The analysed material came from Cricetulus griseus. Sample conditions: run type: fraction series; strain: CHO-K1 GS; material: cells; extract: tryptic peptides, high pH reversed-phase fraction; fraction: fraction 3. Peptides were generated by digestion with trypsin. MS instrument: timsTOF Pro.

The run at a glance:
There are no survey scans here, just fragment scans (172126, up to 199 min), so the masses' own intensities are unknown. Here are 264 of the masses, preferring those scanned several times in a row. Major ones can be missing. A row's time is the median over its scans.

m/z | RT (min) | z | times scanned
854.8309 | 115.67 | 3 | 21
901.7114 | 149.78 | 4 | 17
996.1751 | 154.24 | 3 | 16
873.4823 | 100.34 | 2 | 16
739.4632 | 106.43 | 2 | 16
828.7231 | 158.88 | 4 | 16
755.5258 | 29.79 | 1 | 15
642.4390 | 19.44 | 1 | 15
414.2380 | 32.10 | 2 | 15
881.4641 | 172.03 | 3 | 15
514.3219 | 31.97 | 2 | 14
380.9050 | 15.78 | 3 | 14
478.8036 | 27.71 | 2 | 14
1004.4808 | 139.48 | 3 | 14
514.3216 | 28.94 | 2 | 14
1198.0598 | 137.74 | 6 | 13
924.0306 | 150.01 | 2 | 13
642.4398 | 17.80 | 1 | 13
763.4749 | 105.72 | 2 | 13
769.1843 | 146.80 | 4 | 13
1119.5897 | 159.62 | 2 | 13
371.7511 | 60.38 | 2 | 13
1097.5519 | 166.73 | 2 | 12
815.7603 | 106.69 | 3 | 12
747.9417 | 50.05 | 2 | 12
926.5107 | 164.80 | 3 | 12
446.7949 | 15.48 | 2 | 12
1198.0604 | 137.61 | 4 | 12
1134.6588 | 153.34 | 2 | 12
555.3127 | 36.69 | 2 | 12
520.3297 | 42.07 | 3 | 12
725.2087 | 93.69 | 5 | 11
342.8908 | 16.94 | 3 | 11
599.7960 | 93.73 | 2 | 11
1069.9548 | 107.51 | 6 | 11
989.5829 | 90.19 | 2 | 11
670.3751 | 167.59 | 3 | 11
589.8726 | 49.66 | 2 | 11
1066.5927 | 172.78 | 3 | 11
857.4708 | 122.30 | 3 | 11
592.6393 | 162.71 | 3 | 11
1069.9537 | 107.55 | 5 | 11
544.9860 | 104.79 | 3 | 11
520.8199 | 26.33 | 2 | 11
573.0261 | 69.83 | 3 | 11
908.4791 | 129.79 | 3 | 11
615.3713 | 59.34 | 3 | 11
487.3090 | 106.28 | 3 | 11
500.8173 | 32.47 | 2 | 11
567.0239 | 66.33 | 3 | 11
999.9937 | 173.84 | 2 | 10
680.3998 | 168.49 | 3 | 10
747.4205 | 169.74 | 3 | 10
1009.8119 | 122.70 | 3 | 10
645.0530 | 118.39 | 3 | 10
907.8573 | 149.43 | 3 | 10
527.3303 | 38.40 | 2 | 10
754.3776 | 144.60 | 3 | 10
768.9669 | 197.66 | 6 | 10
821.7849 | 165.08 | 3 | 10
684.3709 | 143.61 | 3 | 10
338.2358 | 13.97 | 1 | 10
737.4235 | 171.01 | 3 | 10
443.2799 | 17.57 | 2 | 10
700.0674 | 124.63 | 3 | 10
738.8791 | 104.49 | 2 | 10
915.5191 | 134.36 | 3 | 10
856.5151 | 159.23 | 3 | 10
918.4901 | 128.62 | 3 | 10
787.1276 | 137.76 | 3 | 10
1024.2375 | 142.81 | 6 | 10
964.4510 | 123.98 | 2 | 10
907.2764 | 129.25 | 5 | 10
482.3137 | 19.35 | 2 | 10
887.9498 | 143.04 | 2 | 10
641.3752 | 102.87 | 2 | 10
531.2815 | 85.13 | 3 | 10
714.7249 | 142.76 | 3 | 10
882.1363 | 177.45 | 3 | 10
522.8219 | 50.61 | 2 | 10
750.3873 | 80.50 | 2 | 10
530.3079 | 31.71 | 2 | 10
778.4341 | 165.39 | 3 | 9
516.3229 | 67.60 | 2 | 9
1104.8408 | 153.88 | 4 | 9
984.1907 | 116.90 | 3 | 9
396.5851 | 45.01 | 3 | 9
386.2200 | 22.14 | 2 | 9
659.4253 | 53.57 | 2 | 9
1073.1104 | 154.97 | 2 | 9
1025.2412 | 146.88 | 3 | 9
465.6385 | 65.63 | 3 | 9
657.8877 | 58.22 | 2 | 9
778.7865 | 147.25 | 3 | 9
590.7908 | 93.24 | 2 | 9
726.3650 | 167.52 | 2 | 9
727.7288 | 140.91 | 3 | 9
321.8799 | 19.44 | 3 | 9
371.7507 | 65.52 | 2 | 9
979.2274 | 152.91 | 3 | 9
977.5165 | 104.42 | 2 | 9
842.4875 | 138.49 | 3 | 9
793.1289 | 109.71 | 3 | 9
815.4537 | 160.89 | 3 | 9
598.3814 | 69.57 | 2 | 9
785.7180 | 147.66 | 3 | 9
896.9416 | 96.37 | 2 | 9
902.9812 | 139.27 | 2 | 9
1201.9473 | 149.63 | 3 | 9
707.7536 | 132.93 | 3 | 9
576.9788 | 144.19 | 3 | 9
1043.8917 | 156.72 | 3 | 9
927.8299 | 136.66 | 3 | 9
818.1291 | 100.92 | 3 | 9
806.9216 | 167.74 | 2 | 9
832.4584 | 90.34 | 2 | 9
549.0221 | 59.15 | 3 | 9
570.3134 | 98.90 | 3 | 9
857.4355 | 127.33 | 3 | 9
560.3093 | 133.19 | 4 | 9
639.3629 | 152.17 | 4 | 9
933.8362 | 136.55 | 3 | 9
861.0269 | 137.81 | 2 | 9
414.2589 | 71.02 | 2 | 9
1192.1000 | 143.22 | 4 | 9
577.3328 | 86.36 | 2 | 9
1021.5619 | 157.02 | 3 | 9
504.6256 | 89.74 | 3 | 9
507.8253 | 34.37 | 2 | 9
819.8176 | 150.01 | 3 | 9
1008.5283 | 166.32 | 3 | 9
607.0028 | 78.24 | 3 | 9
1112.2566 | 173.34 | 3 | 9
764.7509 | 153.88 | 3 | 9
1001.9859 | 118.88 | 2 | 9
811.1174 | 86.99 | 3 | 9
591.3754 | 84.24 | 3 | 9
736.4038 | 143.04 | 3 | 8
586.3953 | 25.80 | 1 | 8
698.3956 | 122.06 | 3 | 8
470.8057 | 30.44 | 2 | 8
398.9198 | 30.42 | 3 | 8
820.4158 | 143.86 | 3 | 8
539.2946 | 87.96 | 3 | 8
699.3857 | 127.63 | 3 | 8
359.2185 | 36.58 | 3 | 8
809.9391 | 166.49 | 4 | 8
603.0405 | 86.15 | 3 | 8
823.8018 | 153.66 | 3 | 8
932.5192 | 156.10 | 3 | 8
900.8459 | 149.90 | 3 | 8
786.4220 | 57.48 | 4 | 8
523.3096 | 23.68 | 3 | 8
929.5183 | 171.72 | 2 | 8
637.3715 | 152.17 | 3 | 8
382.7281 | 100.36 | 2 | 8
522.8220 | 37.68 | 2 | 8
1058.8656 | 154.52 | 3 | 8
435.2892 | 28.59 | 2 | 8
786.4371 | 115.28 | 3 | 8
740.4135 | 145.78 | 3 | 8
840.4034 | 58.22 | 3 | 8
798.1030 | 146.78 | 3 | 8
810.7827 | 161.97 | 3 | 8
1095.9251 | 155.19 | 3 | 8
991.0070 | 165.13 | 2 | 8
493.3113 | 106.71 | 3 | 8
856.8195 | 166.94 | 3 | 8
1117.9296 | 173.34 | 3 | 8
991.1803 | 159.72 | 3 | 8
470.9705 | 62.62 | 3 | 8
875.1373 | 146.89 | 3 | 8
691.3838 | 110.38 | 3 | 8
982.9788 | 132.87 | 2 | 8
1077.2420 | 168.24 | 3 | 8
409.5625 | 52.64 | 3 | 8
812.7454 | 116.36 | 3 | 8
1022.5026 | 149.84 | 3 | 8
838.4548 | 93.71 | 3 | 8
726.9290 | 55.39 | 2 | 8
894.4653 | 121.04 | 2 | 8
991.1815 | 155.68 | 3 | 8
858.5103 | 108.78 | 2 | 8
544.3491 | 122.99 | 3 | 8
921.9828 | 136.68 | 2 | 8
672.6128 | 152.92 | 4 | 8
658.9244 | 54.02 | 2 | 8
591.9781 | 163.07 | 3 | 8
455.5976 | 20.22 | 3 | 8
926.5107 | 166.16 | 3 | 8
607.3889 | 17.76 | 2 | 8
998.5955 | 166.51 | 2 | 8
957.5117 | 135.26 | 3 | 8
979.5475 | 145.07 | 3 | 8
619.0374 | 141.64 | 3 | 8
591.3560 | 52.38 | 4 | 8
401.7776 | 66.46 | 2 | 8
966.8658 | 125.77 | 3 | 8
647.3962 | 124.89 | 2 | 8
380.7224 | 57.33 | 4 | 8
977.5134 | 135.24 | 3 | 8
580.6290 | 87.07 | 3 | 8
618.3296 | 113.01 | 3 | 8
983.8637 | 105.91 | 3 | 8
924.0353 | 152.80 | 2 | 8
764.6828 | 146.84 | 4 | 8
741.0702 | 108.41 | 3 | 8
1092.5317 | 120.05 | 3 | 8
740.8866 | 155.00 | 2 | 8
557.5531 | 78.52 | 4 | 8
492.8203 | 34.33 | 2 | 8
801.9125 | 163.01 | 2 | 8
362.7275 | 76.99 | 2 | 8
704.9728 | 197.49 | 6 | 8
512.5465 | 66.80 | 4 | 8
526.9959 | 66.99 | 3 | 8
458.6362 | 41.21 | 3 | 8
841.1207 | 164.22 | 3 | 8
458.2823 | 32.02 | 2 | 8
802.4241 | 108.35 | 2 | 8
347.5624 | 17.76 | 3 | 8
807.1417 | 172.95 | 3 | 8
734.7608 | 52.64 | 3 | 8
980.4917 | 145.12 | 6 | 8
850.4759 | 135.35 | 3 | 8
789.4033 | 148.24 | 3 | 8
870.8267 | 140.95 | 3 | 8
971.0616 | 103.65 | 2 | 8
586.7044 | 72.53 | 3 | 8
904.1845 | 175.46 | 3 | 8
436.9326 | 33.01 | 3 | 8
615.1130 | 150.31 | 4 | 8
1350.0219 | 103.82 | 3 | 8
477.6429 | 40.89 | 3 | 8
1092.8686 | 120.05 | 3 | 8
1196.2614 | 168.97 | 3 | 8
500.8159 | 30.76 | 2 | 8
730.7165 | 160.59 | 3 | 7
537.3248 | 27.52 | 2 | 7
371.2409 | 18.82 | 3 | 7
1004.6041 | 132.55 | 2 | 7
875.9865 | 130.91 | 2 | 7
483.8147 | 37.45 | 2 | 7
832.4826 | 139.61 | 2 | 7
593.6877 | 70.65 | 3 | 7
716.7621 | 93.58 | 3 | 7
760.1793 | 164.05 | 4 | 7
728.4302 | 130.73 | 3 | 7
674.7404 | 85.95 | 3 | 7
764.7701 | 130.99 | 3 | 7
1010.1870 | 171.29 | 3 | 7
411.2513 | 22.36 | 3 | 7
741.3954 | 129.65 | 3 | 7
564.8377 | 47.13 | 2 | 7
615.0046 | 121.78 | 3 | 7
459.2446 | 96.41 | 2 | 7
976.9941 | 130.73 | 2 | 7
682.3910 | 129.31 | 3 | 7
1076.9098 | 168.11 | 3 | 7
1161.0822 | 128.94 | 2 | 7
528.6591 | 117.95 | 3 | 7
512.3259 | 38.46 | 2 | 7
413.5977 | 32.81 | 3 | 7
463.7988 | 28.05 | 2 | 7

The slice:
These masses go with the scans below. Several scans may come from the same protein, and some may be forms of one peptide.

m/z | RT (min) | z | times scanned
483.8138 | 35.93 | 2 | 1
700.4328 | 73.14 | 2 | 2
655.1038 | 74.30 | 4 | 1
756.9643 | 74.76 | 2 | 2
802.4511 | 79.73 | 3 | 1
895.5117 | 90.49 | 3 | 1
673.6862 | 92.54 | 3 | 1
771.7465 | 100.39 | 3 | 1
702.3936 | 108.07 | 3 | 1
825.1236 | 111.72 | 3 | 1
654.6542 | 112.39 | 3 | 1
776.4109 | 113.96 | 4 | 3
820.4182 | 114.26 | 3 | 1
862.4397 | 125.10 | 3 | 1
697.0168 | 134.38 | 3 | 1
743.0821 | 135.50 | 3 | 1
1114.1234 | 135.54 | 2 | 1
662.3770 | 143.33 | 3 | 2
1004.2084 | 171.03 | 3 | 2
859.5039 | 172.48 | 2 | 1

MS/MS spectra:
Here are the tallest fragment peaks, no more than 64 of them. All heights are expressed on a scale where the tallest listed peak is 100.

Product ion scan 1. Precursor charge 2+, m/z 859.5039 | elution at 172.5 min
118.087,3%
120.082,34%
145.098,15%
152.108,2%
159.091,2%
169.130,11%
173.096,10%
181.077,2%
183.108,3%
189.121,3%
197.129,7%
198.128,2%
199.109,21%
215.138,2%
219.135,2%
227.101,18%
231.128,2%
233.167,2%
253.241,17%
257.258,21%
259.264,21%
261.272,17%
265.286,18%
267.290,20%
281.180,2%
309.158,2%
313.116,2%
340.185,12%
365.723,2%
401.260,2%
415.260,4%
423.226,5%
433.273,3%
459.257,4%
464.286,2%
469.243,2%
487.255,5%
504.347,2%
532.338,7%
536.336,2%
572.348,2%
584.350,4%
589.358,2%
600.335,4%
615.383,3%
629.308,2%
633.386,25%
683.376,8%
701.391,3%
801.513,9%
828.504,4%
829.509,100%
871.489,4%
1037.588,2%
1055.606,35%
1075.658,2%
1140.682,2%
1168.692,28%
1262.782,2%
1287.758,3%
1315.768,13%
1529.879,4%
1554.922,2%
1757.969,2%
Peptide matches:
* (+304.21)-QVTPVPELFLTAV (99%)
Matched peaks:
118.087,3% [y1]
120.082,34% [imm(F)]
145.098,15% [none]
152.108,2% [none]
159.091,2% [none]
169.130,11% [none]
173.096,10% [none]
181.077,2% [none]
183.108,3% [none]
189.121,3% [y2]
197.129,7% [int. PV]
198.128,2% [none]
199.109,21% [int. TP]
215.138,2% [int. LT]
219.135,2% [none]
227.101,18% [int. PE]
231.128,2% [none]
233.167,2% [none]
253.241,17% [none]
257.258,21% [none]
259.264,21% [none]
261.272,17% [none]
265.286,18% [none]
267.290,20% [none]
281.180,2% [none]
309.158,2% [none]
313.116,2% [none]
340.185,12% [int. PEL]
365.723,2% [none]
401.260,2% [none]
415.260,4% [none]
423.226,5% [int. PVPE]
433.273,3% [b1]
459.257,4% [none]
464.286,2% [none]
469.243,2% [none]
487.255,5% [int. PELF]
504.347,2% [a2]
532.338,7% [b2]
536.336,2% [none]
572.348,2% [none]
584.350,4% [none]
589.358,2% [none]
600.335,4% [int. PELFL]
615.383,3% [b3-H2O]
629.308,2% [none]
633.386,25% [b3]
683.376,8% [int. PVPELF]
701.391,3% [int. PELFLT]
801.513,9% [a5]
828.504,4% [none]
829.509,100% [b5]
871.489,4% [y8-H2O]
1037.588,2% [b7-H2O]
1055.606,35% [b7]
1075.658,2% [none]
1140.682,2% [none]
1168.692,28% [b8]
1262.782,2% [none]
1287.758,3% [a9]
1315.768,13% [b9]
1529.879,4% [b11]
1554.922,2% [none]
1757.969,2% [none]

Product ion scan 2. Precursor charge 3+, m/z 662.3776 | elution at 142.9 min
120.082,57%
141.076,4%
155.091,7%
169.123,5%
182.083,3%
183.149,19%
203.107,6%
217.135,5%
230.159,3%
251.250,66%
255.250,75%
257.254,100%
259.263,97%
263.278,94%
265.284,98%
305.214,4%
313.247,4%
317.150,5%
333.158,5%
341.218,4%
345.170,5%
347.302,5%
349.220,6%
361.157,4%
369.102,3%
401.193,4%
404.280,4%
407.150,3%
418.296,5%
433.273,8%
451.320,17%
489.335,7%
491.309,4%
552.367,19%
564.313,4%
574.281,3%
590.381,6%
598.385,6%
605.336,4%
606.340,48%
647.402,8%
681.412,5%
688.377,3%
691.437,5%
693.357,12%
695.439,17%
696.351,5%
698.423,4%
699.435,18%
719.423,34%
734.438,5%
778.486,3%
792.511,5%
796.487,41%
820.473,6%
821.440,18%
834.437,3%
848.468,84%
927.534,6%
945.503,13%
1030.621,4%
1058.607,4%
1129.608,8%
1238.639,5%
Peptide matches:
* (+304.21)-VSDIEPIMPFTK(+304.21) (99%)
Matched peaks:
120.082,57% [imm(F)]
141.076,4% [none]
155.091,7% [none]
169.123,5% [none]
182.083,3% [none]
183.149,19% [none]
203.107,6% [none]
217.135,5% [none]
230.159,3% [none]
251.250,66% [none]
255.250,75% [none]
257.254,100% [none]
259.263,97% [none]
263.278,94% [none]
265.284,98% [none]
305.214,4% [tag ion]
313.247,4% [none]
317.150,5% [none]
333.158,5% [none]
341.218,4% [y3-H2O 2+]
345.170,5% [none]
347.302,5% [none]
349.220,6% [none]
361.157,4% [none]
369.102,3% [none]
401.193,4% [none]
404.280,4% [b1]
407.150,3% [none]
418.296,5% [none]
433.273,8% [none]
451.320,17% [y1]
489.335,7% [none]
491.309,4% [b2]
552.367,19% [y2]
564.313,4% [none]
574.281,3% [none]
590.381,6% [none]
598.385,6% [none]
605.336,4% [none]
606.340,48% [b3]
647.402,8% [none]
681.412,5% [none]
688.377,3% [none]
691.437,5% [none]
693.357,12% [none]
695.439,17% [none]
696.351,5% [none]
698.423,4% [none]
699.435,18% [y3]
719.423,34% [b4]
734.438,5% [none]
778.486,3% [y4-H2O]
792.511,5% [none]
796.487,41% [y4]
820.473,6% [a5]
821.440,18% [none]
834.437,3% [none]
848.468,84% [b5]
927.534,6% [y5]
945.503,13% [none]
1030.621,4% [none]
1058.607,4% [b7]
1129.608,8% [none]
1238.639,5% [none]

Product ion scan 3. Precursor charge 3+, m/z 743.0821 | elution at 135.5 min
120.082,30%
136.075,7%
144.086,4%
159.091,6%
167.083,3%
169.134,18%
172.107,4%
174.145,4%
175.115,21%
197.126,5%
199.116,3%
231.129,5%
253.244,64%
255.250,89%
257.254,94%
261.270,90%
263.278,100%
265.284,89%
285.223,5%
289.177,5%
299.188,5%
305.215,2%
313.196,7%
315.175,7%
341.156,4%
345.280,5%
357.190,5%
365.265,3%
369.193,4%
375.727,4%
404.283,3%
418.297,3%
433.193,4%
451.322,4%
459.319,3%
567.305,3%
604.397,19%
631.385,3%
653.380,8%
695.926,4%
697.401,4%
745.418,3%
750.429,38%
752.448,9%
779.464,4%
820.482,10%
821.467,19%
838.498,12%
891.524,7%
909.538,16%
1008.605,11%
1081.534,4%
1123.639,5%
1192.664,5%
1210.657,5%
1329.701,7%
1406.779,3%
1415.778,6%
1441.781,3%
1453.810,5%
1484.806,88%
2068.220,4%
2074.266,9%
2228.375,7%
Peptide matches:
* (+304.21)-LSVFSAVDSPVAPSDK(+304.21) (99%)
Matched peaks:
120.082,30% [imm(F)]
136.075,7% [none]
144.086,4% [none]
159.091,6% [none]
167.083,3% [none]
169.134,18% [none]
172.107,4% [none]
174.145,4% [none]
175.115,21% [none]
197.126,5% [none]
199.116,3% [none]
231.129,5% [none]
253.244,64% [none]
255.250,89% [none]
257.254,94% [none]
261.270,90% [none]
263.278,100% [none]
265.284,89% [none]
285.223,5% [none]
289.177,5% [none]
299.188,5% [none]
305.215,2% [tag ion]
313.196,7% [none]
315.175,7% [none]
341.156,4% [none]
345.280,5% [none]
357.190,5% [none]
365.265,3% [none]
369.193,4% [none]
375.727,4% [none]
404.283,3% [none]
418.297,3% [b1]
433.193,4% [none]
451.322,4% [y1]
459.319,3% [none]
567.305,3% [none]
604.397,19% [b3]
631.385,3% [none]
653.380,8% [y3]
695.926,4% [none]
697.401,4% [none]
745.418,3% [none]
750.429,38% [y4]
752.448,9% [none]
779.464,4% [none]
820.482,10% [b5-H2O]
821.467,19% [y5]
838.498,12% [b5]
891.524,7% [b6-H2O]
909.538,16% [b6]
1008.605,11% [b7]
1081.534,4% [none]
1123.639,5% [b8]
1192.664,5% [b9-H2O]
1210.657,5% [b9]
1329.701,7% [none]
1406.779,3% [b11]
1415.778,6% [none]
1441.781,3% [none]
1453.810,5% [none]
1484.806,88% [none]
2068.220,4% [none]
2074.266,9% [none]
2228.375,7% [none]

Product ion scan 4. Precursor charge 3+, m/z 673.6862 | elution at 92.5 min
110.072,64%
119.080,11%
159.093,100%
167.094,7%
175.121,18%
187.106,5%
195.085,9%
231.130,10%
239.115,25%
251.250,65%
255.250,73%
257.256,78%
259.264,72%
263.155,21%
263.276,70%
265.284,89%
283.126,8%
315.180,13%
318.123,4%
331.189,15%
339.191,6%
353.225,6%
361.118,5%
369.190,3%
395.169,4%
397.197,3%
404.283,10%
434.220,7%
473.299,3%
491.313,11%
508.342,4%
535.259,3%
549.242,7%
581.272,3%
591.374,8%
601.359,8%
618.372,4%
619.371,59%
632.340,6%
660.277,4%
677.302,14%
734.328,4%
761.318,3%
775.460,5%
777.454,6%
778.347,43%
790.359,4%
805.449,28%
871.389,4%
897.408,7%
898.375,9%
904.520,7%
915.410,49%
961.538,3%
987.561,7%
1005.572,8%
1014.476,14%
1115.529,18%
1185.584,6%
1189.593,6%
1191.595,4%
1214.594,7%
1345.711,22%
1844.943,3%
Peptide matches:
* (+304.21)-VSQWVTVHTQDVC(+57.02)R (99%)
Matched peaks:
110.072,64% [imm(H)]
119.080,11% [none]
159.093,100% [imm(W)]
167.094,7% [none]
175.121,18% [y1]
187.106,5% [none]
195.085,9% [none]
231.130,10% [none]
239.115,25% [int. HT]
251.250,65% [none]
255.250,73% [none]
257.256,78% [none]
259.264,72% [none]
263.155,21% [none]
263.276,70% [none]
265.284,89% [none]
283.126,8% [none]
315.180,13% [none]
318.123,4% [y2-NH3]
331.189,15% [none]
339.191,6% [none]
353.225,6% [none]
361.118,5% [none]
369.190,3% [none]
395.169,4% [none]
397.197,3% [none]
404.283,10% [b1]
434.220,7% [y3]
473.299,3% [b2-H2O]
491.313,11% [b2]
508.342,4% [none]
535.259,3% [none]
549.242,7% [y4]
581.272,3% [none]
591.374,8% [a3]
601.359,8% [b3-H2O]
618.372,4% [none]
619.371,59% [b3]
632.340,6% [none]
660.277,4% [y5-NH3]
677.302,14% [y5]
734.328,4% [none]
761.318,3% [y6-NH3]
775.460,5% [none]
777.454,6% [a4]
778.347,43% [y6]
790.359,4% [none]
805.449,28% [b4]
871.389,4% [none]
897.408,7% [y7-H2O]
898.375,9% [y7-NH3]
904.520,7% [b5]
915.410,49% [y7]
961.538,3% [none]
987.561,7% [b6-H2O]
1005.572,8% [b6]
1014.476,14% [y8]
1115.529,18% [y9]
1185.584,6% [none]
1189.593,6% [none]
1191.595,4% [none]
1214.594,7% [y10]
1345.711,22% [none]
1844.943,3% [b13]

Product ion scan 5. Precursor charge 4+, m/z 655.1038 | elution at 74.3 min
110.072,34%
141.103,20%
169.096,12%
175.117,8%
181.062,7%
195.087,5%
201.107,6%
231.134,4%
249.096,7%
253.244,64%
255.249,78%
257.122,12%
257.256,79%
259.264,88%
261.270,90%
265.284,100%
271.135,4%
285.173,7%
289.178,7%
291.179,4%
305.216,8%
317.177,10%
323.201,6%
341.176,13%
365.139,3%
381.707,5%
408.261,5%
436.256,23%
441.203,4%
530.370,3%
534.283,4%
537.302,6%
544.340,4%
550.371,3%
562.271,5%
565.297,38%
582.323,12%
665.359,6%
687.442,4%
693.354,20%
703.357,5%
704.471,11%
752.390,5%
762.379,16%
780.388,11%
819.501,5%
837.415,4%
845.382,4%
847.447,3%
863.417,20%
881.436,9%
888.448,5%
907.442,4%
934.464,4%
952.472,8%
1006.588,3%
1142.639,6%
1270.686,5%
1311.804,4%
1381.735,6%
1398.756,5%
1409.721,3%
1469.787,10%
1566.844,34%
Peptide matches:
* (+304.21)-MEQSTAVPAQQHWDK(+304.21)PR (99%)
Matched peaks:
110.072,34% [imm(H)]
141.103,20% [none]
169.096,12% [none]
175.117,8% [y1]
181.062,7% [none]
195.087,5% [none]
201.107,6% [none]
231.134,4% [none]
249.096,7% [none]
253.244,64% [none]
255.249,78% [none]
257.122,12% [none]
257.256,79% [none]
259.264,88% [none]
261.270,90% [none]
265.284,100% [none]
271.135,4% [none]
285.173,7% [none]
289.178,7% [none]
291.179,4% [none]
305.216,8% [tag ion]
317.177,10% [none]
323.201,6% [none]
341.176,13% [none]
365.139,3% [none]
381.707,5% [none]
408.261,5% [a1]
436.256,23% [b1]
441.203,4% [none]
530.370,3% [none]
534.283,4% [none]
537.302,6% [a2]
544.340,4% [none]
550.371,3% [none]
562.271,5% [int. PAQQH]
565.297,38% [b2]
582.323,12% [none]
665.359,6% [a3]
687.442,4% [y3-NH3]
693.354,20% [b3]
703.357,5% [none]
704.471,11% [y3]
752.390,5% [a4]
762.379,16% [b4-H2O]
780.388,11% [b4]
819.501,5% [y4]
837.415,4% [none]
845.382,4% [none]
847.447,3% [none]
863.417,20% [b5-H2O]
881.436,9% [b5]
888.448,5% [none]
907.442,4% [none]
934.464,4% [b6-H2O]
952.472,8% [b6]
1006.588,3% [none]
1142.639,6% [y6]
1270.686,5% [y7]
1311.804,4% [none]
1381.735,6% [y8-NH3]
1398.756,5% [y8]
1409.721,3% [none]
1469.787,10% [y9]
1566.844,34% [y10]

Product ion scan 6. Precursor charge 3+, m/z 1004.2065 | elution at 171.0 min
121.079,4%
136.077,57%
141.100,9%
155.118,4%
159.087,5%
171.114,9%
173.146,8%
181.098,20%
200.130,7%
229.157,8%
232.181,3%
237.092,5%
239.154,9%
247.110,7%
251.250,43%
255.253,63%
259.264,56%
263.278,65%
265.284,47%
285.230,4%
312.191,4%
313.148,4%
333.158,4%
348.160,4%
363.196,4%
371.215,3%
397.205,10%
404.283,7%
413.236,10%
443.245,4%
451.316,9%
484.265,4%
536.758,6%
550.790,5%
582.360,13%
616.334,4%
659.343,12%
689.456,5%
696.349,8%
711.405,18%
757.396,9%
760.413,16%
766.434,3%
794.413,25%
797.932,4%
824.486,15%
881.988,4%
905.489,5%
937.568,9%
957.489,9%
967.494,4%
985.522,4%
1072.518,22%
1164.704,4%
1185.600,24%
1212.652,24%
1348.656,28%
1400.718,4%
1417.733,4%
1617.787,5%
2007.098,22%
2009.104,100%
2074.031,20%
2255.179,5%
Peptide matches:
* (+304.21)-VPSGDPQNISDVDAFNLLLEMK(+304.21) (90%)
Matched peaks:
121.079,4% [none]
136.077,57% [none]
141.100,9% [none]
155.118,4% [none]
159.087,5% [none]
171.114,9% [none]
173.146,8% [none]
181.098,20% [none]
200.130,7% [none]
229.157,8% [none]
232.181,3% [none]
237.092,5% [none]
239.154,9% [none]
247.110,7% [none]
251.250,43% [none]
255.253,63% [none]
259.264,56% [none]
263.278,65% [none]
265.284,47% [none]
285.230,4% [none]
312.191,4% [none]
313.148,4% [none]
333.158,4% [none]
348.160,4% [none]
363.196,4% [none]
371.215,3% [none]
397.205,10% [none]
404.283,7% [b1]
413.236,10% [none]
443.245,4% [none]
451.316,9% [y1]
484.265,4% [none]
536.758,6% [none]
550.790,5% [none]
582.360,13% [y2]
616.334,4% [none]
659.343,12% [none]
689.456,5% [none]
696.349,8% [none]
711.405,18% [y3]
757.396,9% [none]
760.413,16% [b5]
766.434,3% [none]
794.413,25% [none]
797.932,4% [none]
824.486,15% [y4]
881.988,4% [none]
905.489,5% [none]
937.568,9% [y5]
957.489,9% [none]
967.494,4% [none]
985.522,4% [b7]
1072.518,22% [none]
1164.704,4% [y7]
1185.600,24% [none]
1212.652,24% [b9]
1348.656,28% [none]
1400.718,4% [none]
1417.733,4% [none]
1617.787,5% [none]
2007.098,22% [none]
2009.104,100% [none]
2074.031,20% [b17]
2255.179,5% [none]

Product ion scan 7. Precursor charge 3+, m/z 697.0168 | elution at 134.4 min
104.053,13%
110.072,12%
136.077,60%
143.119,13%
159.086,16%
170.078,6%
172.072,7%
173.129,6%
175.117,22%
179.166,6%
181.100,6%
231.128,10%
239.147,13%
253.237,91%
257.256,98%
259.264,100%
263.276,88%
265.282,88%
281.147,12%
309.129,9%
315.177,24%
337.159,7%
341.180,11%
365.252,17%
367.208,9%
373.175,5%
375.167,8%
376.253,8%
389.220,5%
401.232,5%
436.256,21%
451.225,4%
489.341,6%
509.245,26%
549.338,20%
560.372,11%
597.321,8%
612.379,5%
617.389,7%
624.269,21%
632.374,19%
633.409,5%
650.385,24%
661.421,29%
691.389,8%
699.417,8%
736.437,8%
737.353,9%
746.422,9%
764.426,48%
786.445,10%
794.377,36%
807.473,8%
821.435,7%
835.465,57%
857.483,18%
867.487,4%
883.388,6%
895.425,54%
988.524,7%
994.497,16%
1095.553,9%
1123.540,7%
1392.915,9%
Peptide matches:
* (+304.21)-MLTNAMEVTGLDGNYR (99%)
Matched peaks:
104.053,13% [imm(M)]
110.072,12% [none]
136.077,60% [imm(Y)]
143.119,13% [none]
159.086,16% [none]
170.078,6% [none]
172.072,7% [none]
173.129,6% [none]
175.117,22% [y1]
179.166,6% [none]
181.100,6% [none]
231.128,10% [none]
239.147,13% [none]
253.237,91% [none]
257.256,98% [none]
259.264,100% [none]
263.276,88% [none]
265.282,88% [none]
281.147,12% [none]
309.129,9% [none]
315.177,24% [none]
337.159,7% [none]
341.180,11% [none]
365.252,17% [none]
367.208,9% [none]
373.175,5% [none]
375.167,8% [none]
376.253,8% [none]
389.220,5% [none]
401.232,5% [none]
436.256,21% [b1]
451.225,4% [none]
489.341,6% [none]
509.245,26% [y4]
549.338,20% [b2]
560.372,11% [none]
597.321,8% [none]
612.379,5% [none]
617.389,7% [none]
624.269,21% [y5]
632.374,19% [b3-H2O]
633.409,5% [none]
650.385,24% [b3]
661.421,29% [none]
691.389,8% [none]
699.417,8% [none]
736.437,8% [a4]
737.353,9% [y6]
746.422,9% [b4-H2O]
764.426,48% [b4]
786.445,10% [none]
794.377,36% [y7]
807.473,8% [a5]
821.435,7% [none]
835.465,57% [b5]
857.483,18% [none]
867.487,4% [none]
883.388,6% [none]
895.425,54% [y8]
988.524,7% [none]
994.497,16% [y9]
1095.553,9% [b7]
1123.540,7% [y10]
1392.915,9% [none]
Apparently also in the isolation window: (+304.21)-ALATPLDDMASSPIQVR [z=3] - b3 560.37, y5 612.38, b4 661.42, y6 699.42, y7 786.45, y8 857.48, y9 988.52

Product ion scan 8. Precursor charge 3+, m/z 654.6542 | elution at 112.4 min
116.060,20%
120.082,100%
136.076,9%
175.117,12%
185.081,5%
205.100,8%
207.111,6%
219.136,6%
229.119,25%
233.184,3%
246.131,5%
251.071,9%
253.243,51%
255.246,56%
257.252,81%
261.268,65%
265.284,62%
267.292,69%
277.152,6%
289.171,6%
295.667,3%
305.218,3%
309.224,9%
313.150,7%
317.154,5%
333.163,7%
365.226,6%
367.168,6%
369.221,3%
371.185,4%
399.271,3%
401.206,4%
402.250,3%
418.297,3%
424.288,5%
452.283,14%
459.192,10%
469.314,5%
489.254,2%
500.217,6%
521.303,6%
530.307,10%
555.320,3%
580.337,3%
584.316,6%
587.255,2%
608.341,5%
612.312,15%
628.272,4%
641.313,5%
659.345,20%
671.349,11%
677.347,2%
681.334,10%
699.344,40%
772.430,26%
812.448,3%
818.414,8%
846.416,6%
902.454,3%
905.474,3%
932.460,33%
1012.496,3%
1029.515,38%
Peptide matches:
* (+304.21)-FC(+57.02)SFSPC(+57.02)IEQVQR (99%)
Matched peaks:
116.060,20% [none]
120.082,100% [imm(F)]
136.076,9% [none]
175.117,12% [y1]
185.081,5% [none]
205.100,8% [none]
207.111,6% [none]
219.136,6% [none]
229.119,25% [none]
233.184,3% [none]
246.131,5% [none]
251.071,9% [none]
253.243,51% [none]
255.246,56% [none]
257.252,81% [none]
261.268,65% [none]
265.284,62% [none]
267.292,69% [none]
277.152,6% [none]
289.171,6% [none]
295.667,3% [none]
305.218,3% [none]
309.224,9% [none]
313.150,7% [none]
317.154,5% [none]
333.163,7% [none]
365.226,6% [none]
367.168,6% [none]
369.221,3% [none]
371.185,4% [none]
399.271,3% [none]
401.206,4% [none]
402.250,3% [y3]
418.297,3% [none]
424.288,5% [a1]
452.283,14% [b1]
459.192,10% [none]
469.314,5% [none]
489.254,2% [none]
500.217,6% [int. PC(+57.02)IE]
521.303,6% [none]
530.307,10% [y4]
555.320,3% [none]
580.337,3% [none]
584.316,6% [a2]
587.255,2% [none]
608.341,5% [none]
612.312,15% [b2]
628.272,4% [int. PC(+57.02)IEQ]
641.313,5% [none]
659.345,20% [y5]
671.349,11% [a3]
677.347,2% [none]
681.334,10% [b3-H2O]
699.344,40% [b3]
772.430,26% [y6]
812.448,3% [none]
818.414,8% [a4]
846.416,6% [b4]
902.454,3% [none]
905.474,3% [none]
932.460,33% [y7]
1012.496,3% [b6-H2O]
1029.515,38% [y8]

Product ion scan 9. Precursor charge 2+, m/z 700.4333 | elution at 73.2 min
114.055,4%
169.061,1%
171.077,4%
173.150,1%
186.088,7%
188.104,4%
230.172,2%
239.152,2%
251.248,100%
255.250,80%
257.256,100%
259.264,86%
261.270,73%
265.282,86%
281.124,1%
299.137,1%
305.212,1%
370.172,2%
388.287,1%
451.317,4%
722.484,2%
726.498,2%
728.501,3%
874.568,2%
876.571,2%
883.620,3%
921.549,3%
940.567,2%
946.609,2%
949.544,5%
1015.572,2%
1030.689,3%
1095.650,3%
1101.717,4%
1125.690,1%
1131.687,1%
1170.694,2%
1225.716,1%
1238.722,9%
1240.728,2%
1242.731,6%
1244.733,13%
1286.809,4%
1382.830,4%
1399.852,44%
Peptide matches:
* (+42.01)-AGQAFK(+304.21)K(+304.21) (90%)
Matched peaks:
114.055,4% [b1]
169.061,1% [none]
171.077,4% [b2]
173.150,1% [none]
186.088,7% [none]
188.104,4% [none]
230.172,2% [none]
239.152,2% [none]
251.248,100% [none]
255.250,80% [none]
257.256,100% [none]
259.264,86% [none]
261.270,73% [none]
265.282,86% [none]
281.124,1% [b3-H2O]
299.137,1% [b3]
305.212,1% [tag ion]
370.172,2% [b4]
388.287,1% [none]
451.317,4% [y1]
722.484,2% [none]
726.498,2% [none]
728.501,3% [none]
874.568,2% [none]
876.571,2% [none]
883.620,3% [y2]
921.549,3% [a6]
940.567,2% [none]
946.609,2% [none]
949.544,5% [b6]
1015.572,2% [none]
1030.689,3% [y3]
1095.650,3% [none]
1101.717,4% [y4]
1125.690,1% [none]
1131.687,1% [none]
1170.694,2% [none]
1225.716,1% [none]
1238.722,9% [none]
1240.728,2% [none]
1242.731,6% [none]
1244.733,13% [none]
1286.809,4% [y6]
1382.830,4% [none]
1399.852,44% [precursor]

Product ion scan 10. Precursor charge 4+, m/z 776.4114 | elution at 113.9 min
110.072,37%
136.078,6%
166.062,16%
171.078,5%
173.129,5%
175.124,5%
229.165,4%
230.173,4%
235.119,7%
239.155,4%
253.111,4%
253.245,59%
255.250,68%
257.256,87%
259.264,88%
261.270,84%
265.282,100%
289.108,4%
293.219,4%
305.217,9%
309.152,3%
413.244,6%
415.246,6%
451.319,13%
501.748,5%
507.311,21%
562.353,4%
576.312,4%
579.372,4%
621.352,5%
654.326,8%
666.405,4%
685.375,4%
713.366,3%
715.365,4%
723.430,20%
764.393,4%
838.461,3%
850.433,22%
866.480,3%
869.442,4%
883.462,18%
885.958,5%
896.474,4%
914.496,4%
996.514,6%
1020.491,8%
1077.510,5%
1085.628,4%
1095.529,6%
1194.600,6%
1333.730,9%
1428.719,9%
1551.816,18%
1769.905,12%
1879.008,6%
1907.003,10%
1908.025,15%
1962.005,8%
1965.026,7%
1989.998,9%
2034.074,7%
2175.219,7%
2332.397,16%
Peptide matches:
* (+304.21)-TTPMDSTGVPHVLEHTVLC(+57.02)GSQK(+304.21) (99%)
Matched peaks:
110.072,37% [imm(H)]
136.078,6% [none]
166.062,16% [none]
171.078,5% [none]
173.129,5% [none]
175.124,5% [none]
229.165,4% [none]
230.173,4% [none]
235.119,7% [none]
239.155,4% [none]
253.111,4% [none]
253.245,59% [none]
255.250,68% [none]
257.256,87% [none]
259.264,88% [none]
261.270,84% [none]
265.282,100% [none]
289.108,4% [none]
293.219,4% [none]
305.217,9% [tag ion]
309.152,3% [none]
413.244,6% [none]
415.246,6% [none]
451.319,13% [y1]
501.748,5% [none]
507.311,21% [b2]
562.353,4% [y2-NH3]
576.312,4% [int. PHVLE]
579.372,4% [y2]
621.352,5% [none]
654.326,8% [none]
666.405,4% [y3]
685.375,4% [none]
713.366,3% [none]
715.365,4% [none]
723.430,20% [y4]
764.393,4% [b12 2+]
838.461,3% [none]
850.433,22% [b5]
866.480,3% [none]
869.442,4% [none]
883.462,18% [y5]
885.958,5% [none]
896.474,4% [none]
914.496,4% [none]
996.514,6% [none]
1020.491,8% [b7-H2O]
1077.510,5% [b8-H2O]
1085.628,4% [none]
1095.529,6% [b8]
1194.600,6% [b9]
1333.730,9% [y9]
1428.719,9% [b11]
1551.816,18% [precursor 2+]
1769.905,12% [b14]
1879.008,6% [none]
1907.003,10% [none]
1908.025,15% [none]
1962.005,8% [none]
1965.026,7% [none]
1989.998,9% [b16-H2O]
2034.074,7% [none]
2175.219,7% [none]
2332.397,16% [none]

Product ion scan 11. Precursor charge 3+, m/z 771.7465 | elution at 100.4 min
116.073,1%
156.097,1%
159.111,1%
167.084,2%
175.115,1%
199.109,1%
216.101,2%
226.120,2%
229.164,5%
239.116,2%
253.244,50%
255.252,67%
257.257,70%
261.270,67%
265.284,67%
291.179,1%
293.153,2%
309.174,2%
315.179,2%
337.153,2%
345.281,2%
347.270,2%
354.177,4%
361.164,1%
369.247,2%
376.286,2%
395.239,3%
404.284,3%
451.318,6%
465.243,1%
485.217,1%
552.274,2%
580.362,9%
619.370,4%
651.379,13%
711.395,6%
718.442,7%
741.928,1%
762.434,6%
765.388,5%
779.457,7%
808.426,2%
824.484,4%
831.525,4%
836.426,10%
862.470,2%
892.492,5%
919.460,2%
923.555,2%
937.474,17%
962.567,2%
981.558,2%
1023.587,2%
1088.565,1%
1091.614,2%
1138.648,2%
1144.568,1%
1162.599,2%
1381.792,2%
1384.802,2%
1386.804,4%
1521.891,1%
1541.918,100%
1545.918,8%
Peptide matches:
* (+304.21)-C(+57.02)SVNATPQQMLQAEK(+304.21) (90%)
Matched peaks:
116.073,1% [none]
156.097,1% [none]
159.111,1% [none]
167.084,2% [none]
175.115,1% [none]
199.109,1% [none]
216.101,2% [none]
226.120,2% [none]
229.164,5% [none]
239.116,2% [none]
253.244,50% [none]
255.252,67% [none]
257.257,70% [none]
261.270,67% [none]
265.284,67% [none]
291.179,1% [none]
293.153,2% [none]
309.174,2% [none]
315.179,2% [none]
337.153,2% [none]
345.281,2% [none]
347.270,2% [none]
354.177,4% [none]
361.164,1% [none]
369.247,2% [none]
376.286,2% [none]
395.239,3% [none]
404.284,3% [none]
451.318,6% [y1]
465.243,1% [b1]
485.217,1% [none]
552.274,2% [b2]
580.362,9% [y2]
619.370,4% [none]
651.379,13% [none]
711.395,6% [none]
718.442,7% [none]
741.928,1% [none]
762.434,6% [y4-NH3]
765.388,5% [b4]
779.457,7% [y4]
808.426,2% [a5]
824.484,4% [none]
831.525,4% [none]
836.426,10% [b5]
862.470,2% [none]
892.492,5% [none]
919.460,2% [b6-H2O]
923.555,2% [none]
937.474,17% [b6]
962.567,2% [none]
981.558,2% [none]
1023.587,2% [y6]
1088.565,1% [none]
1091.614,2% [none]
1138.648,2% [none]
1144.568,1% [b8-H2O]
1162.599,2% [b8]
1381.792,2% [none]
1384.802,2% [none]
1386.804,4% [none]
1521.891,1% [none]
1541.918,100% [none]
1545.918,8% [none]
Apparently also in the isolation window: (+304.21)-VSQVIMEK(+304.21) [z=2] - b3 619.37, b4 718.44, y4 824.48, b5 831.53, y5 923.56, b6 962.57, b7 1091.61, y7 1138.65

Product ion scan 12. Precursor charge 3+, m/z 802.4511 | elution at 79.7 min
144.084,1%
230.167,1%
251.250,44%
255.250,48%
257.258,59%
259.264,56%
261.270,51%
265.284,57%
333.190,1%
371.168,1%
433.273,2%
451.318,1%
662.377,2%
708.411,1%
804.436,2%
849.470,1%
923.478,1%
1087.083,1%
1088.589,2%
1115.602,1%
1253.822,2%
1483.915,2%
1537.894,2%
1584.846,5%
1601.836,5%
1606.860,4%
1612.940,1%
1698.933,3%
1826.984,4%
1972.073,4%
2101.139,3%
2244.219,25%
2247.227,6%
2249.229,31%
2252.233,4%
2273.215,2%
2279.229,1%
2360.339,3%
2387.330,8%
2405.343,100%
Peptide matches:
* (+304.21)-QTQMETEK(+304.21)LEQK(+304.21) (90%)
Matched peaks:
144.084,1% [none]
230.167,1% [none]
251.250,44% [none]
255.250,48% [none]
257.258,59% [none]
259.264,56% [none]
261.270,51% [none]
265.284,57% [none]
333.190,1% [none]
371.168,1% [none]
433.273,2% [b1]
451.318,1% [y1]
662.377,2% [b3]
708.411,1% [y3]
804.436,2% [none]
849.470,1% [b9 2+]
923.478,1% [none]
1087.083,1% [none]
1088.589,2% [none]
1115.602,1% [none]
1253.822,2% [y5]
1483.915,2% [y7]
1537.894,2% [none]
1584.846,5% [b8]
1601.836,5% [none]
1606.860,4% [none]
1612.940,1% [y8]
1698.933,3% [none]
1826.984,4% [b10]
1972.073,4% [none]
2101.139,3% [none]
2244.219,25% [none]
2247.227,6% [none]
2249.229,31% [none]
2252.233,4% [none]
2273.215,2% [none]
2279.229,1% [none]
2360.339,3% [none]
2387.330,8% [none]
2405.343,100% [precursor]

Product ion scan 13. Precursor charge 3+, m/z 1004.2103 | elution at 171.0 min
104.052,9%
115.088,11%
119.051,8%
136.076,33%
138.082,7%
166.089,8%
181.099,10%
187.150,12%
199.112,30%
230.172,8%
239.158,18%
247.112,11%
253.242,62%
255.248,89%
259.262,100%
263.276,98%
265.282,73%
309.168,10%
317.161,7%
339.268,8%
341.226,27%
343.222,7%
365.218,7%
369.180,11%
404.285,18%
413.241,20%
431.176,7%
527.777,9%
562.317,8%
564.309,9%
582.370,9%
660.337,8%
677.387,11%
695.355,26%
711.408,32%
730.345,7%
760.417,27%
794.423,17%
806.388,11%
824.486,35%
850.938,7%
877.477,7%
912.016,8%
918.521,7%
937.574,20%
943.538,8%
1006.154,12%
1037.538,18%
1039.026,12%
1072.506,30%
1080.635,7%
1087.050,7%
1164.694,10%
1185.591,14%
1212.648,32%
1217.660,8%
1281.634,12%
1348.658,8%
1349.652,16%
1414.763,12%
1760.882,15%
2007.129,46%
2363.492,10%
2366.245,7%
Same precursor as scan 6 and at about the same time. Recurring here: that scan's b1, b5, b9, y2, y3, y4, y5 and y7.
Peptide matches:
* (+304.21)-VPSGDPQNISDVDAFNLLLEMK(+304.21) (90%)
Matched peaks:
104.052,9% [imm(M)]
115.088,11% [none]
119.051,8% [none]
136.076,33% [none]
138.082,7% [none]
166.089,8% [none]
181.099,10% [none]
187.150,12% [none]
199.112,30% [none]
230.172,8% [none]
239.158,18% [none]
247.112,11% [none]
253.242,62% [none]
255.248,89% [none]
259.262,100% [none]
263.276,98% [none]
265.282,73% [none]
309.168,10% [none]
317.161,7% [none]
339.268,8% [none]
341.226,27% [none]
343.222,7% [none]
365.218,7% [none]
369.180,11% [none]
404.285,18% [b1]
413.241,20% [none]
431.176,7% [none]
527.777,9% [none]
562.317,8% [none]
564.309,9% [none]
582.370,9% [y2]
660.337,8% [none]
677.387,11% [none]
695.355,26% [none]
711.408,32% [y3]
730.345,7% [none]
760.417,27% [b5]
794.423,17% [none]
806.388,11% [none]
824.486,35% [y4]
850.938,7% [none]
877.477,7% [none]
912.016,8% [none]
918.521,7% [none]
937.574,20% [y5]
943.538,8% [none]
1006.154,12% [none]
1037.538,18% [none]
1039.026,12% [none]
1072.506,30% [none]
1080.635,7% [none]
1087.050,7% [none]
1164.694,10% [y7]
1185.591,14% [none]
1212.648,32% [b9]
1217.660,8% [none]
1281.634,12% [none]
1348.658,8% [none]
1349.652,16% [none]
1414.763,12% [none]
1760.882,15% [none]
2007.129,46% [none]
2363.492,10% [none]
2366.245,7% [y18]

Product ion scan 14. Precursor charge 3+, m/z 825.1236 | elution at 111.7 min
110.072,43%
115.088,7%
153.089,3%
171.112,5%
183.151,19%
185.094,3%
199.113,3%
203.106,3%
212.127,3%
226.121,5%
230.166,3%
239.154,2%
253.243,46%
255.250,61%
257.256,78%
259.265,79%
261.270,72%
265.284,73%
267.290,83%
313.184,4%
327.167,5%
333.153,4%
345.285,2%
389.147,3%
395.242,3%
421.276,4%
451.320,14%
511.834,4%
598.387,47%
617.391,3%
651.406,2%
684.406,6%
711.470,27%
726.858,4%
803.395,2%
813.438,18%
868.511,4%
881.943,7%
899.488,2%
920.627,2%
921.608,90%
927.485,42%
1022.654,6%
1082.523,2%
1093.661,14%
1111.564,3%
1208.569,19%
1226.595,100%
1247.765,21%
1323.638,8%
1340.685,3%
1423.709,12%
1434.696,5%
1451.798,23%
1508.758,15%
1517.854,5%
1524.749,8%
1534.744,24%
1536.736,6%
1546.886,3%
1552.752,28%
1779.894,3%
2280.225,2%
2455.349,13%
Peptide matches:
* (+304.21)-LEHENPSDPQTPLIFK(+304.21) (99%)
Matched peaks:
110.072,43% [imm(H)]
115.088,7% [none]
153.089,3% [none]
171.112,5% [none]
183.151,19% [none]
185.094,3% [none]
199.113,3% [none]
203.106,3% [none]
212.127,3% [none]
226.121,5% [none]
230.166,3% [none]
239.154,2% [none]
253.243,46% [none]
255.250,61% [none]
257.256,78% [none]
259.265,79% [none]
261.270,72% [none]
265.284,73% [none]
267.290,83% [none]
313.184,4% [none]
327.167,5% [int. PQT]
333.153,4% [none]
345.285,2% [none]
389.147,3% [none]
395.242,3% [none]
421.276,4% [none]
451.320,14% [y1]
511.834,4% [y6 2+]
598.387,47% [y2]
617.391,3% [none]
651.406,2% [none]
684.406,6% [b3]
711.470,27% [y3]
726.858,4% [none]
803.395,2% [none]
813.438,18% [b4]
868.511,4% [none]
881.943,7% [b13 2+]
899.488,2% [a5]
920.627,2% [none]
921.608,90% [y5]
927.485,42% [b5]
1022.654,6% [y6]
1082.523,2% [none]
1093.661,14% [none]
1111.564,3% [b7]
1208.569,19% [b8-H2O]
1226.595,100% [b8]
1247.765,21% [y8]
1323.638,8% [b9]
1340.685,3% [none]
1423.709,12% [none]
1434.696,5% [b10-NH3]
1451.798,23% [none]
1508.758,15% [none]
1517.854,5% [none]
1524.749,8% [a11]
1534.744,24% [b11-H2O]
1536.736,6% [none]
1546.886,3% [y11]
1552.752,28% [b11]
1779.894,3% [none]
2280.225,2% [none]
2455.349,13% [none]

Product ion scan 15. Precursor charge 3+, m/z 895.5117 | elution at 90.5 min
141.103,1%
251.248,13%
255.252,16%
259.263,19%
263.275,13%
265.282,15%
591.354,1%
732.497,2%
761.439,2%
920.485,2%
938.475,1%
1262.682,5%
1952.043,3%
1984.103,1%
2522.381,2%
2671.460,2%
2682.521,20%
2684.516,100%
Peptide matches:
* (+304.21)-TQQSK(+304.21)PQDASC(+57.02)LPALK(+304.21) (90%)
Matched peaks:
141.103,1% [none]
251.248,13% [none]
255.252,16% [none]
259.263,19% [none]
263.275,13% [none]
265.282,15% [none]
591.354,1% [b5 2+]
732.497,2% [y4]
761.439,2% [b8 2+]
920.485,2% [b11 2+]
938.475,1% [none]
1262.682,5% [none]
1952.043,3% [none]
1984.103,1% [none]
2522.381,2% [none]
2671.460,2% [none]
2682.521,20% [none]
2684.516,100% [precursor]

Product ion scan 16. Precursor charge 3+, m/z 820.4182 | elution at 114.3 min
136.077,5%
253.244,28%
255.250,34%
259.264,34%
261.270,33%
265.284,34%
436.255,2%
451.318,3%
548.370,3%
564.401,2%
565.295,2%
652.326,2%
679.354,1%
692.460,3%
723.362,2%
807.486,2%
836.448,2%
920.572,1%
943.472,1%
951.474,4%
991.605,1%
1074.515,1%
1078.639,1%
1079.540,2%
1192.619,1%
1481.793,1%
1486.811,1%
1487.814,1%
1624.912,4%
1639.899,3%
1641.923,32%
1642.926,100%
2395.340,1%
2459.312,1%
Peptide matches:
* (+304.21)-TASDYTMYPFSTQNPK(+304.21) (85%)
Matched peaks:
136.077,5% [imm(Y)]
253.244,28% [none]
255.250,34% [none]
259.264,34% [none]
261.270,33% [none]
265.284,34% [none]
436.255,2% [none]
451.318,3% [y1]
548.370,3% [y2]
564.401,2% [none]
565.295,2% [none]
652.326,2% [none]
679.354,1% [b4]
692.460,3% [none]
723.362,2% [none]
807.486,2% [none]
836.448,2% [none]
920.572,1% [none]
943.472,1% [b6]
951.474,4% [none]
991.605,1% [none]
1074.515,1% [b7]
1078.639,1% [none]
1079.540,2% [none]
1192.619,1% [none]
1481.793,1% [none]
1486.811,1% [none]
1487.814,1% [none]
1624.912,4% [none]
1639.899,3% [none]
1641.923,32% [none]
1642.926,100% [none]
2395.340,1% [none]
2459.312,1% [none]

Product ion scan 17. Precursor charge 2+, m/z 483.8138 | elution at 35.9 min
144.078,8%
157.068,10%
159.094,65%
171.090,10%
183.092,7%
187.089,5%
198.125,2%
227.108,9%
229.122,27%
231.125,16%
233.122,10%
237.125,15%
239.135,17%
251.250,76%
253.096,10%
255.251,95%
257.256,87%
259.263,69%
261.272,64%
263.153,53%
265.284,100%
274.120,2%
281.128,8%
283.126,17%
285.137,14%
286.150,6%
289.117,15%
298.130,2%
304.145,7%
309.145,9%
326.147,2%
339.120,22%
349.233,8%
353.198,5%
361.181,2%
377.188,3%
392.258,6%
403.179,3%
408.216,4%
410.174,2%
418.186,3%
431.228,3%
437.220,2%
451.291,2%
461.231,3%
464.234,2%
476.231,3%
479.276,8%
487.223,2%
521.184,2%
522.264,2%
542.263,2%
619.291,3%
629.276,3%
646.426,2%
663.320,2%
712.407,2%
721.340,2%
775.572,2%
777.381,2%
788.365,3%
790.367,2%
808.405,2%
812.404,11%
Peptide matches: unassigned

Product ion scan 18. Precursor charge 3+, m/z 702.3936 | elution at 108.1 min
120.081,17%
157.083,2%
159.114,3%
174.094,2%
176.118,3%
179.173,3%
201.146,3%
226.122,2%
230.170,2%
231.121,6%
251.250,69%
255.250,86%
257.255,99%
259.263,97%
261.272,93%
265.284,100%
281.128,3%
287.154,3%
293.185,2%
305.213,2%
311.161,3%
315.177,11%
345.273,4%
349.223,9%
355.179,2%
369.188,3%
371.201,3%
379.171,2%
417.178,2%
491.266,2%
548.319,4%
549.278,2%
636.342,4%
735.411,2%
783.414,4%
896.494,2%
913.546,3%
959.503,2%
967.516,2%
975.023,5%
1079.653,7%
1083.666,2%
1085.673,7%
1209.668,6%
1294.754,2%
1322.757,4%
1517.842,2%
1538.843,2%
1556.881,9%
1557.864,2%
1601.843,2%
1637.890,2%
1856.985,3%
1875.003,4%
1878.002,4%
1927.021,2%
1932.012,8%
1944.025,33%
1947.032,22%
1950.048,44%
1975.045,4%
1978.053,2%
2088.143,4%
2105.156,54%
Peptide matches:
* (+304.21)-EDK(+304.21)NNLFSVQFR (90%)
Matched peaks:
120.081,17% [imm(F)]
157.083,2% [none]
159.114,3% [none]
174.094,2% [none]
176.118,3% [none]
179.173,3% [none]
201.146,3% [none]
226.122,2% [none]
230.170,2% [none]
231.121,6% [none]
251.250,69% [none]
255.250,86% [none]
257.255,99% [none]
259.263,97% [none]
261.272,93% [none]
265.284,100% [none]
281.128,3% [none]
287.154,3% [none]
293.185,2% [none]
305.213,2% [tag ion]
311.161,3% [none]
315.177,11% [none]
345.273,4% [none]
349.223,9% [none]
355.179,2% [none]
369.188,3% [none]
371.201,3% [none]
379.171,2% [none]
417.178,2% [none]
491.266,2% [none]
548.319,4% [b4 2+]
549.278,2% [b2]
636.342,4% [y5]
735.411,2% [b7 2+]
783.414,4% [y6]
896.494,2% [y7]
913.546,3% [none]
959.503,2% [none]
967.516,2% [none]
975.023,5% [none]
1079.653,7% [none]
1083.666,2% [none]
1085.673,7% [none]
1209.668,6% [b5]
1294.754,2% [a6]
1322.757,4% [b6]
1517.842,2% [none]
1538.843,2% [b8-H2O]
1556.881,9% [b8]
1557.864,2% [none]
1601.843,2% [none]
1637.890,2% [b9-H2O]
1856.985,3% [none]
1875.003,4% [none]
1878.002,4% [none]
1927.021,2% [none]
1932.012,8% [none]
1944.025,33% [none]
1947.032,22% [none]
1950.048,44% [none]
1975.045,4% [none]
1978.053,2% [none]
2088.143,4% [none]
2105.156,54% [precursor]

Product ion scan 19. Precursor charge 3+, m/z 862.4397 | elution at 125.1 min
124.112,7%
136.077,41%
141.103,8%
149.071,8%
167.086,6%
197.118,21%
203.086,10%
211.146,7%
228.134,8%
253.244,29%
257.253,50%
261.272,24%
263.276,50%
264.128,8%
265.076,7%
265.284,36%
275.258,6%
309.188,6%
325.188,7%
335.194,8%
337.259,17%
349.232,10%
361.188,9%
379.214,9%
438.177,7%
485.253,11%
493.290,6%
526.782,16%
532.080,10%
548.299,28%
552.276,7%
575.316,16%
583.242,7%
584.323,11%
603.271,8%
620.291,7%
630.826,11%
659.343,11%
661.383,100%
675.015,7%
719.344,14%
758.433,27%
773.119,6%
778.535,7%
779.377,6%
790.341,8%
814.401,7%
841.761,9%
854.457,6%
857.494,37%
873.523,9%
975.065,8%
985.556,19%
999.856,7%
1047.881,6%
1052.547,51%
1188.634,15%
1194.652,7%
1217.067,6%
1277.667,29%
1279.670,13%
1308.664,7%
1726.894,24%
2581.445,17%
Peptide matches:
* (+304.21)-AGDIPVQYC(+57.02)PQPTNGVVYFR (99%)
Matched peaks:
124.112,7% [none]
136.077,41% [imm(Y)]
141.103,8% [none]
149.071,8% [none]
167.086,6% [none]
197.118,21% [none]
203.086,10% [none]
211.146,7% [int. IP]
228.134,8% [int. VQ]
253.244,29% [none]
257.253,50% [none]
261.272,24% [none]
263.276,50% [none]
264.128,8% [none]
265.076,7% [none]
265.284,36% [none]
275.258,6% [none]
309.188,6% [none]
325.188,7% [int. PVQ]
335.194,8% [none]
337.259,17% [none]
349.232,10% [none]
361.188,9% [none]
379.214,9% [none]
438.177,7% [none]
485.253,11% [y3]
493.290,6% [none]
526.782,16% [y9 2+]
532.080,10% [none]
548.299,28% [b3]
552.276,7% [none]
575.316,16% [none]
583.242,7% [none]
584.323,11% [y4]
603.271,8% [none]
620.291,7% [none]
630.826,11% [y11-NH3 2+]
659.343,11% [none]
661.383,100% [b4]
675.015,7% [none]
719.344,14% [y12 2+]
758.433,27% [b5]
773.119,6% [none]
778.535,7% [none]
779.377,6% [none]
790.341,8% [none]
814.401,7% [none]
841.761,9% [none]
854.457,6% [y7]
857.494,37% [b6]
873.523,9% [none]
975.065,8% [none]
985.556,19% [b7]
999.856,7% [none]
1047.881,6% [none]
1052.547,51% [y9]
1188.634,15% [none]
1194.652,7% [none]
1217.067,6% [none]
1277.667,29% [y11]
1279.670,13% [none]
1308.664,7% [b9]
1726.894,24% [none]
2581.445,17% [none]

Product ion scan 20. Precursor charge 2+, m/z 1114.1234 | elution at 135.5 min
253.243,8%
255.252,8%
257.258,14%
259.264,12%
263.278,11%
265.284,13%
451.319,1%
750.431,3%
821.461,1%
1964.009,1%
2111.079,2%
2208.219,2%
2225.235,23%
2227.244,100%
Same neutral mass as scan 3, at another charge and at about the same time. The peaks in common include that scan's y1, y4 and y5.
Peptide matches:
* (+304.21)-LSVFSAVDSPVAPSDK(+304.21) (60%)
Matched peaks:
253.243,8% [none]
255.252,8% [none]
257.258,14% [none]
259.264,12% [none]
263.278,11% [none]
265.284,13% [none]
451.319,1% [y1]
750.431,3% [y4]
821.461,1% [y5]
1964.009,1% [none]
2111.079,2% [none]
2208.219,2% [none]
2225.235,23% [none]
2227.244,100% [precursor]

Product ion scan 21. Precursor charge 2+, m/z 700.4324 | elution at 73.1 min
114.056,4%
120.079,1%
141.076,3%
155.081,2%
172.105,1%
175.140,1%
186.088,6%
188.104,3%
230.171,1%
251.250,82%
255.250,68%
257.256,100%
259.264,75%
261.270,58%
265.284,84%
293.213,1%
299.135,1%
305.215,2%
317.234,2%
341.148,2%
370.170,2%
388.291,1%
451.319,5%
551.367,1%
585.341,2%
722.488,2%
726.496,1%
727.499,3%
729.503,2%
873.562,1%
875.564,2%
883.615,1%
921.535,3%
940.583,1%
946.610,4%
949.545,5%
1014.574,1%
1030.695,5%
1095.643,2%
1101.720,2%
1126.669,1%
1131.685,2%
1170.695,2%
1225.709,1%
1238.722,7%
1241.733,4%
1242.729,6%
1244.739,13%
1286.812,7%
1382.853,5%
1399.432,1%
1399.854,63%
Same precursor as scan 9 and at about the same time. The peaks in common include scan 9's b3, b4, b6, y1, y2, y3, y4 and y6.
Peptide matches:
* (+42.01)-AGQAFK(+304.21)K(+304.21) (90%)
Matched peaks:
114.056,4% [b1]
120.079,1% [imm(F)]
141.076,3% [none]
155.081,2% [none]
172.105,1% [none]
175.140,1% [none]
186.088,6% [none]
188.104,3% [none]
230.171,1% [none]
251.250,82% [none]
255.250,68% [none]
257.256,100% [none]
259.264,75% [none]
261.270,58% [none]
265.284,84% [none]
293.213,1% [none]
299.135,1% [b3]
305.215,2% [tag ion]
317.234,2% [none]
341.148,2% [none]
370.170,2% [b4]
388.291,1% [none]
451.319,5% [y1]
551.367,1% [y4 2+]
585.341,2% [none]
722.488,2% [none]
726.496,1% [none]
727.499,3% [none]
729.503,2% [none]
873.562,1% [none]
875.564,2% [none]
883.615,1% [y2]
921.535,3% [none]
940.583,1% [none]
946.610,4% [none]
949.545,5% [b6]
1014.574,1% [none]
1030.695,5% [y3]
1095.643,2% [none]
1101.720,2% [y4]
1126.669,1% [none]
1131.685,2% [none]
1170.695,2% [none]
1225.709,1% [none]
1238.722,7% [none]
1241.733,4% [none]
1242.729,6% [none]
1244.739,13% [none]
1286.812,7% [y6]
1382.853,5% [none]
1399.432,1% [none]
1399.854,63% [precursor]

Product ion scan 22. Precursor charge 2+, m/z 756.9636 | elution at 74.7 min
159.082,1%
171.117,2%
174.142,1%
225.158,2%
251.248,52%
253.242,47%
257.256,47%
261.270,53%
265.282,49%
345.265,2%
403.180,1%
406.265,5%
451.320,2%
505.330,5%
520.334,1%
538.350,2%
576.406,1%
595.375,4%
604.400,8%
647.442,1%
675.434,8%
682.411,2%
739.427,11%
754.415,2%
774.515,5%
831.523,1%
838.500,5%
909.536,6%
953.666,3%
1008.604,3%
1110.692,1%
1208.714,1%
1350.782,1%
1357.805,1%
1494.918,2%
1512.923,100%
Peptide matches:
* (+304.21)-TVVAVGSGSK(+304.21) (99%)
Matched peaks:
159.082,1% [none]
171.117,2% [none]
174.142,1% [none]
225.158,2% [none]
251.248,52% [none]
253.242,47% [none]
257.256,47% [none]
261.270,53% [none]
265.282,49% [none]
345.265,2% [none]
403.180,1% [none]
406.265,5% [b1]
451.320,2% [y1]
505.330,5% [b2]
520.334,1% [y2-H2O]
538.350,2% [y2]
576.406,1% [a3]
595.375,4% [y3]
604.400,8% [b3]
647.442,1% [a4]
675.434,8% [b4]
682.411,2% [y4]
739.427,11% [y5]
754.415,2% [none]
774.515,5% [b5]
831.523,1% [b6]
838.500,5% [y6]
909.536,6% [y7]
953.666,3% [none]
1008.604,3% [y8]
1110.692,1% [none]
1208.714,1% [none]
1350.782,1% [none]
1357.805,1% [none]
1494.918,2% [none]
1512.923,100% [precursor]

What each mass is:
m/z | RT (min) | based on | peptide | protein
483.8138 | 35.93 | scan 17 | unknown | -
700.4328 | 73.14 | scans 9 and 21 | (+42.01)-AGQAFK(+304.21)K(+304.21) | 10 kDa heat shock protein, mitochondrial (A0A061ID29)
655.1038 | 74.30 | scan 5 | (+304.21)-MEQSTAVPAQQHWDK(+304.21)PR | Presequence protease, mitochondrial (A0A061IG89)
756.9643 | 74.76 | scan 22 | (+304.21)-TVVAVGSGSK(+304.21) | 10 kDa heat shock protein, mitochondrial (A0A061ID29)
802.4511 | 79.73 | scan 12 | (+304.21)-QTQMETEK(+304.21)LEQK(+304.21) | Presequence protease, mitochondrial (A0A061IG89)
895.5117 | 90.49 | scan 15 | (+304.21)-TQQSK(+304.21)PQDASC(+57.02)LPALK(+304.21) | Presequence protease, mitochondrial (A0A061IG89)
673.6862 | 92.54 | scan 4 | (+304.21)-VSQWVTVHTQDVC(+57.02)R | Trmt61a
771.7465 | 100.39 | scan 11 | (+304.21)-C(+57.02)SVNATPQQMLQAEK(+304.21) | Presequence protease, mitochondrial (A0A061IG89)
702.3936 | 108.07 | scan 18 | (+304.21)-EDK(+304.21)NNLFSVQFR | Presequence protease, mitochondrial (A0A061IG89)
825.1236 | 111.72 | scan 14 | (+304.21)-LEHENPSDPQTPLIFK(+304.21) | Presequence protease, mitochondrial (A0A061IG89)
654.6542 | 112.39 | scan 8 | (+304.21)-FC(+57.02)SFSPC(+57.02)IEQVQR | Trmt61a
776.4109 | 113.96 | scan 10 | (+304.21)-TTPMDSTGVPHVLEHTVLC(+57.02)GSQK(+304.21) | Presequence protease, mitochondrial (A0A061IG89)
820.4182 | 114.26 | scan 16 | (+304.21)-TASDYTMYPFSTQNPK(+304.21) | Presequence protease, mitochondrial (A0A061IG89)
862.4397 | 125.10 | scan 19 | (+304.21)-AGDIPVQYC(+57.02)PQPTNGVVYFR | Presequence protease, mitochondrial (A0A061IG89)
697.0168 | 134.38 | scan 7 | (+304.21)-MLTNAMEVTGLDGNYR | Mtor
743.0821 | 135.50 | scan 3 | (+304.21)-LSVFSAVDSPVAPSDK(+304.21) | Presequence protease, mitochondrial (A0A061IG89)
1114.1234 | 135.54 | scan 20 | (+304.21)-LSVFSAVDSPVAPSDK(+304.21) (uncertain) | Presequence protease, mitochondrial (A0A061IG89), if the peptide is right
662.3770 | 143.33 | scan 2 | (+304.21)-VSDIEPIMPFTK(+304.21) | Presequence protease, mitochondrial (A0A061IG89)
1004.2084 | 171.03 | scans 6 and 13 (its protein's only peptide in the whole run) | (+304.21)-VPSGDPQNISDVDAFNLLLEMK(+304.21) | Trabd (rests on one peptide)
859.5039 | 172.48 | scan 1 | (+304.21)-QVTPVPELFLTAV | Presequence protease, mitochondrial (A0A061IG89)

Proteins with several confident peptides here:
- Scans 1, 2, 3, 5, 10, 11, 12, 14, 15, 16, 18 and 19: 12 peptides of Presequence protease, mitochondrial (H671_3g9259, A0A061IG89). These scans cover residues 53-65, 82-116, 139-154, 184-199, 291-307, 514-525, 546-573, 580-599, 780-794 and 971-986 of its 1051 residues. Scan 20 may belong here too.
- Scans 4 and 8: 2 peptides of tRNA (adenine(58)-N(1))-methyltransferase catalytic subunit TRMT61A (Trmt61a, G3H378). These scans cover residues 153-166 and 203-215 of its 290 residues.
- Scans 9, 21 and 22: 2 peptides of 10 kDa heat shock protein, mitochondrial (H671_2g6480, A0A061ID29). These scans cover residues 19-25 and 62-71 of its 119 residues.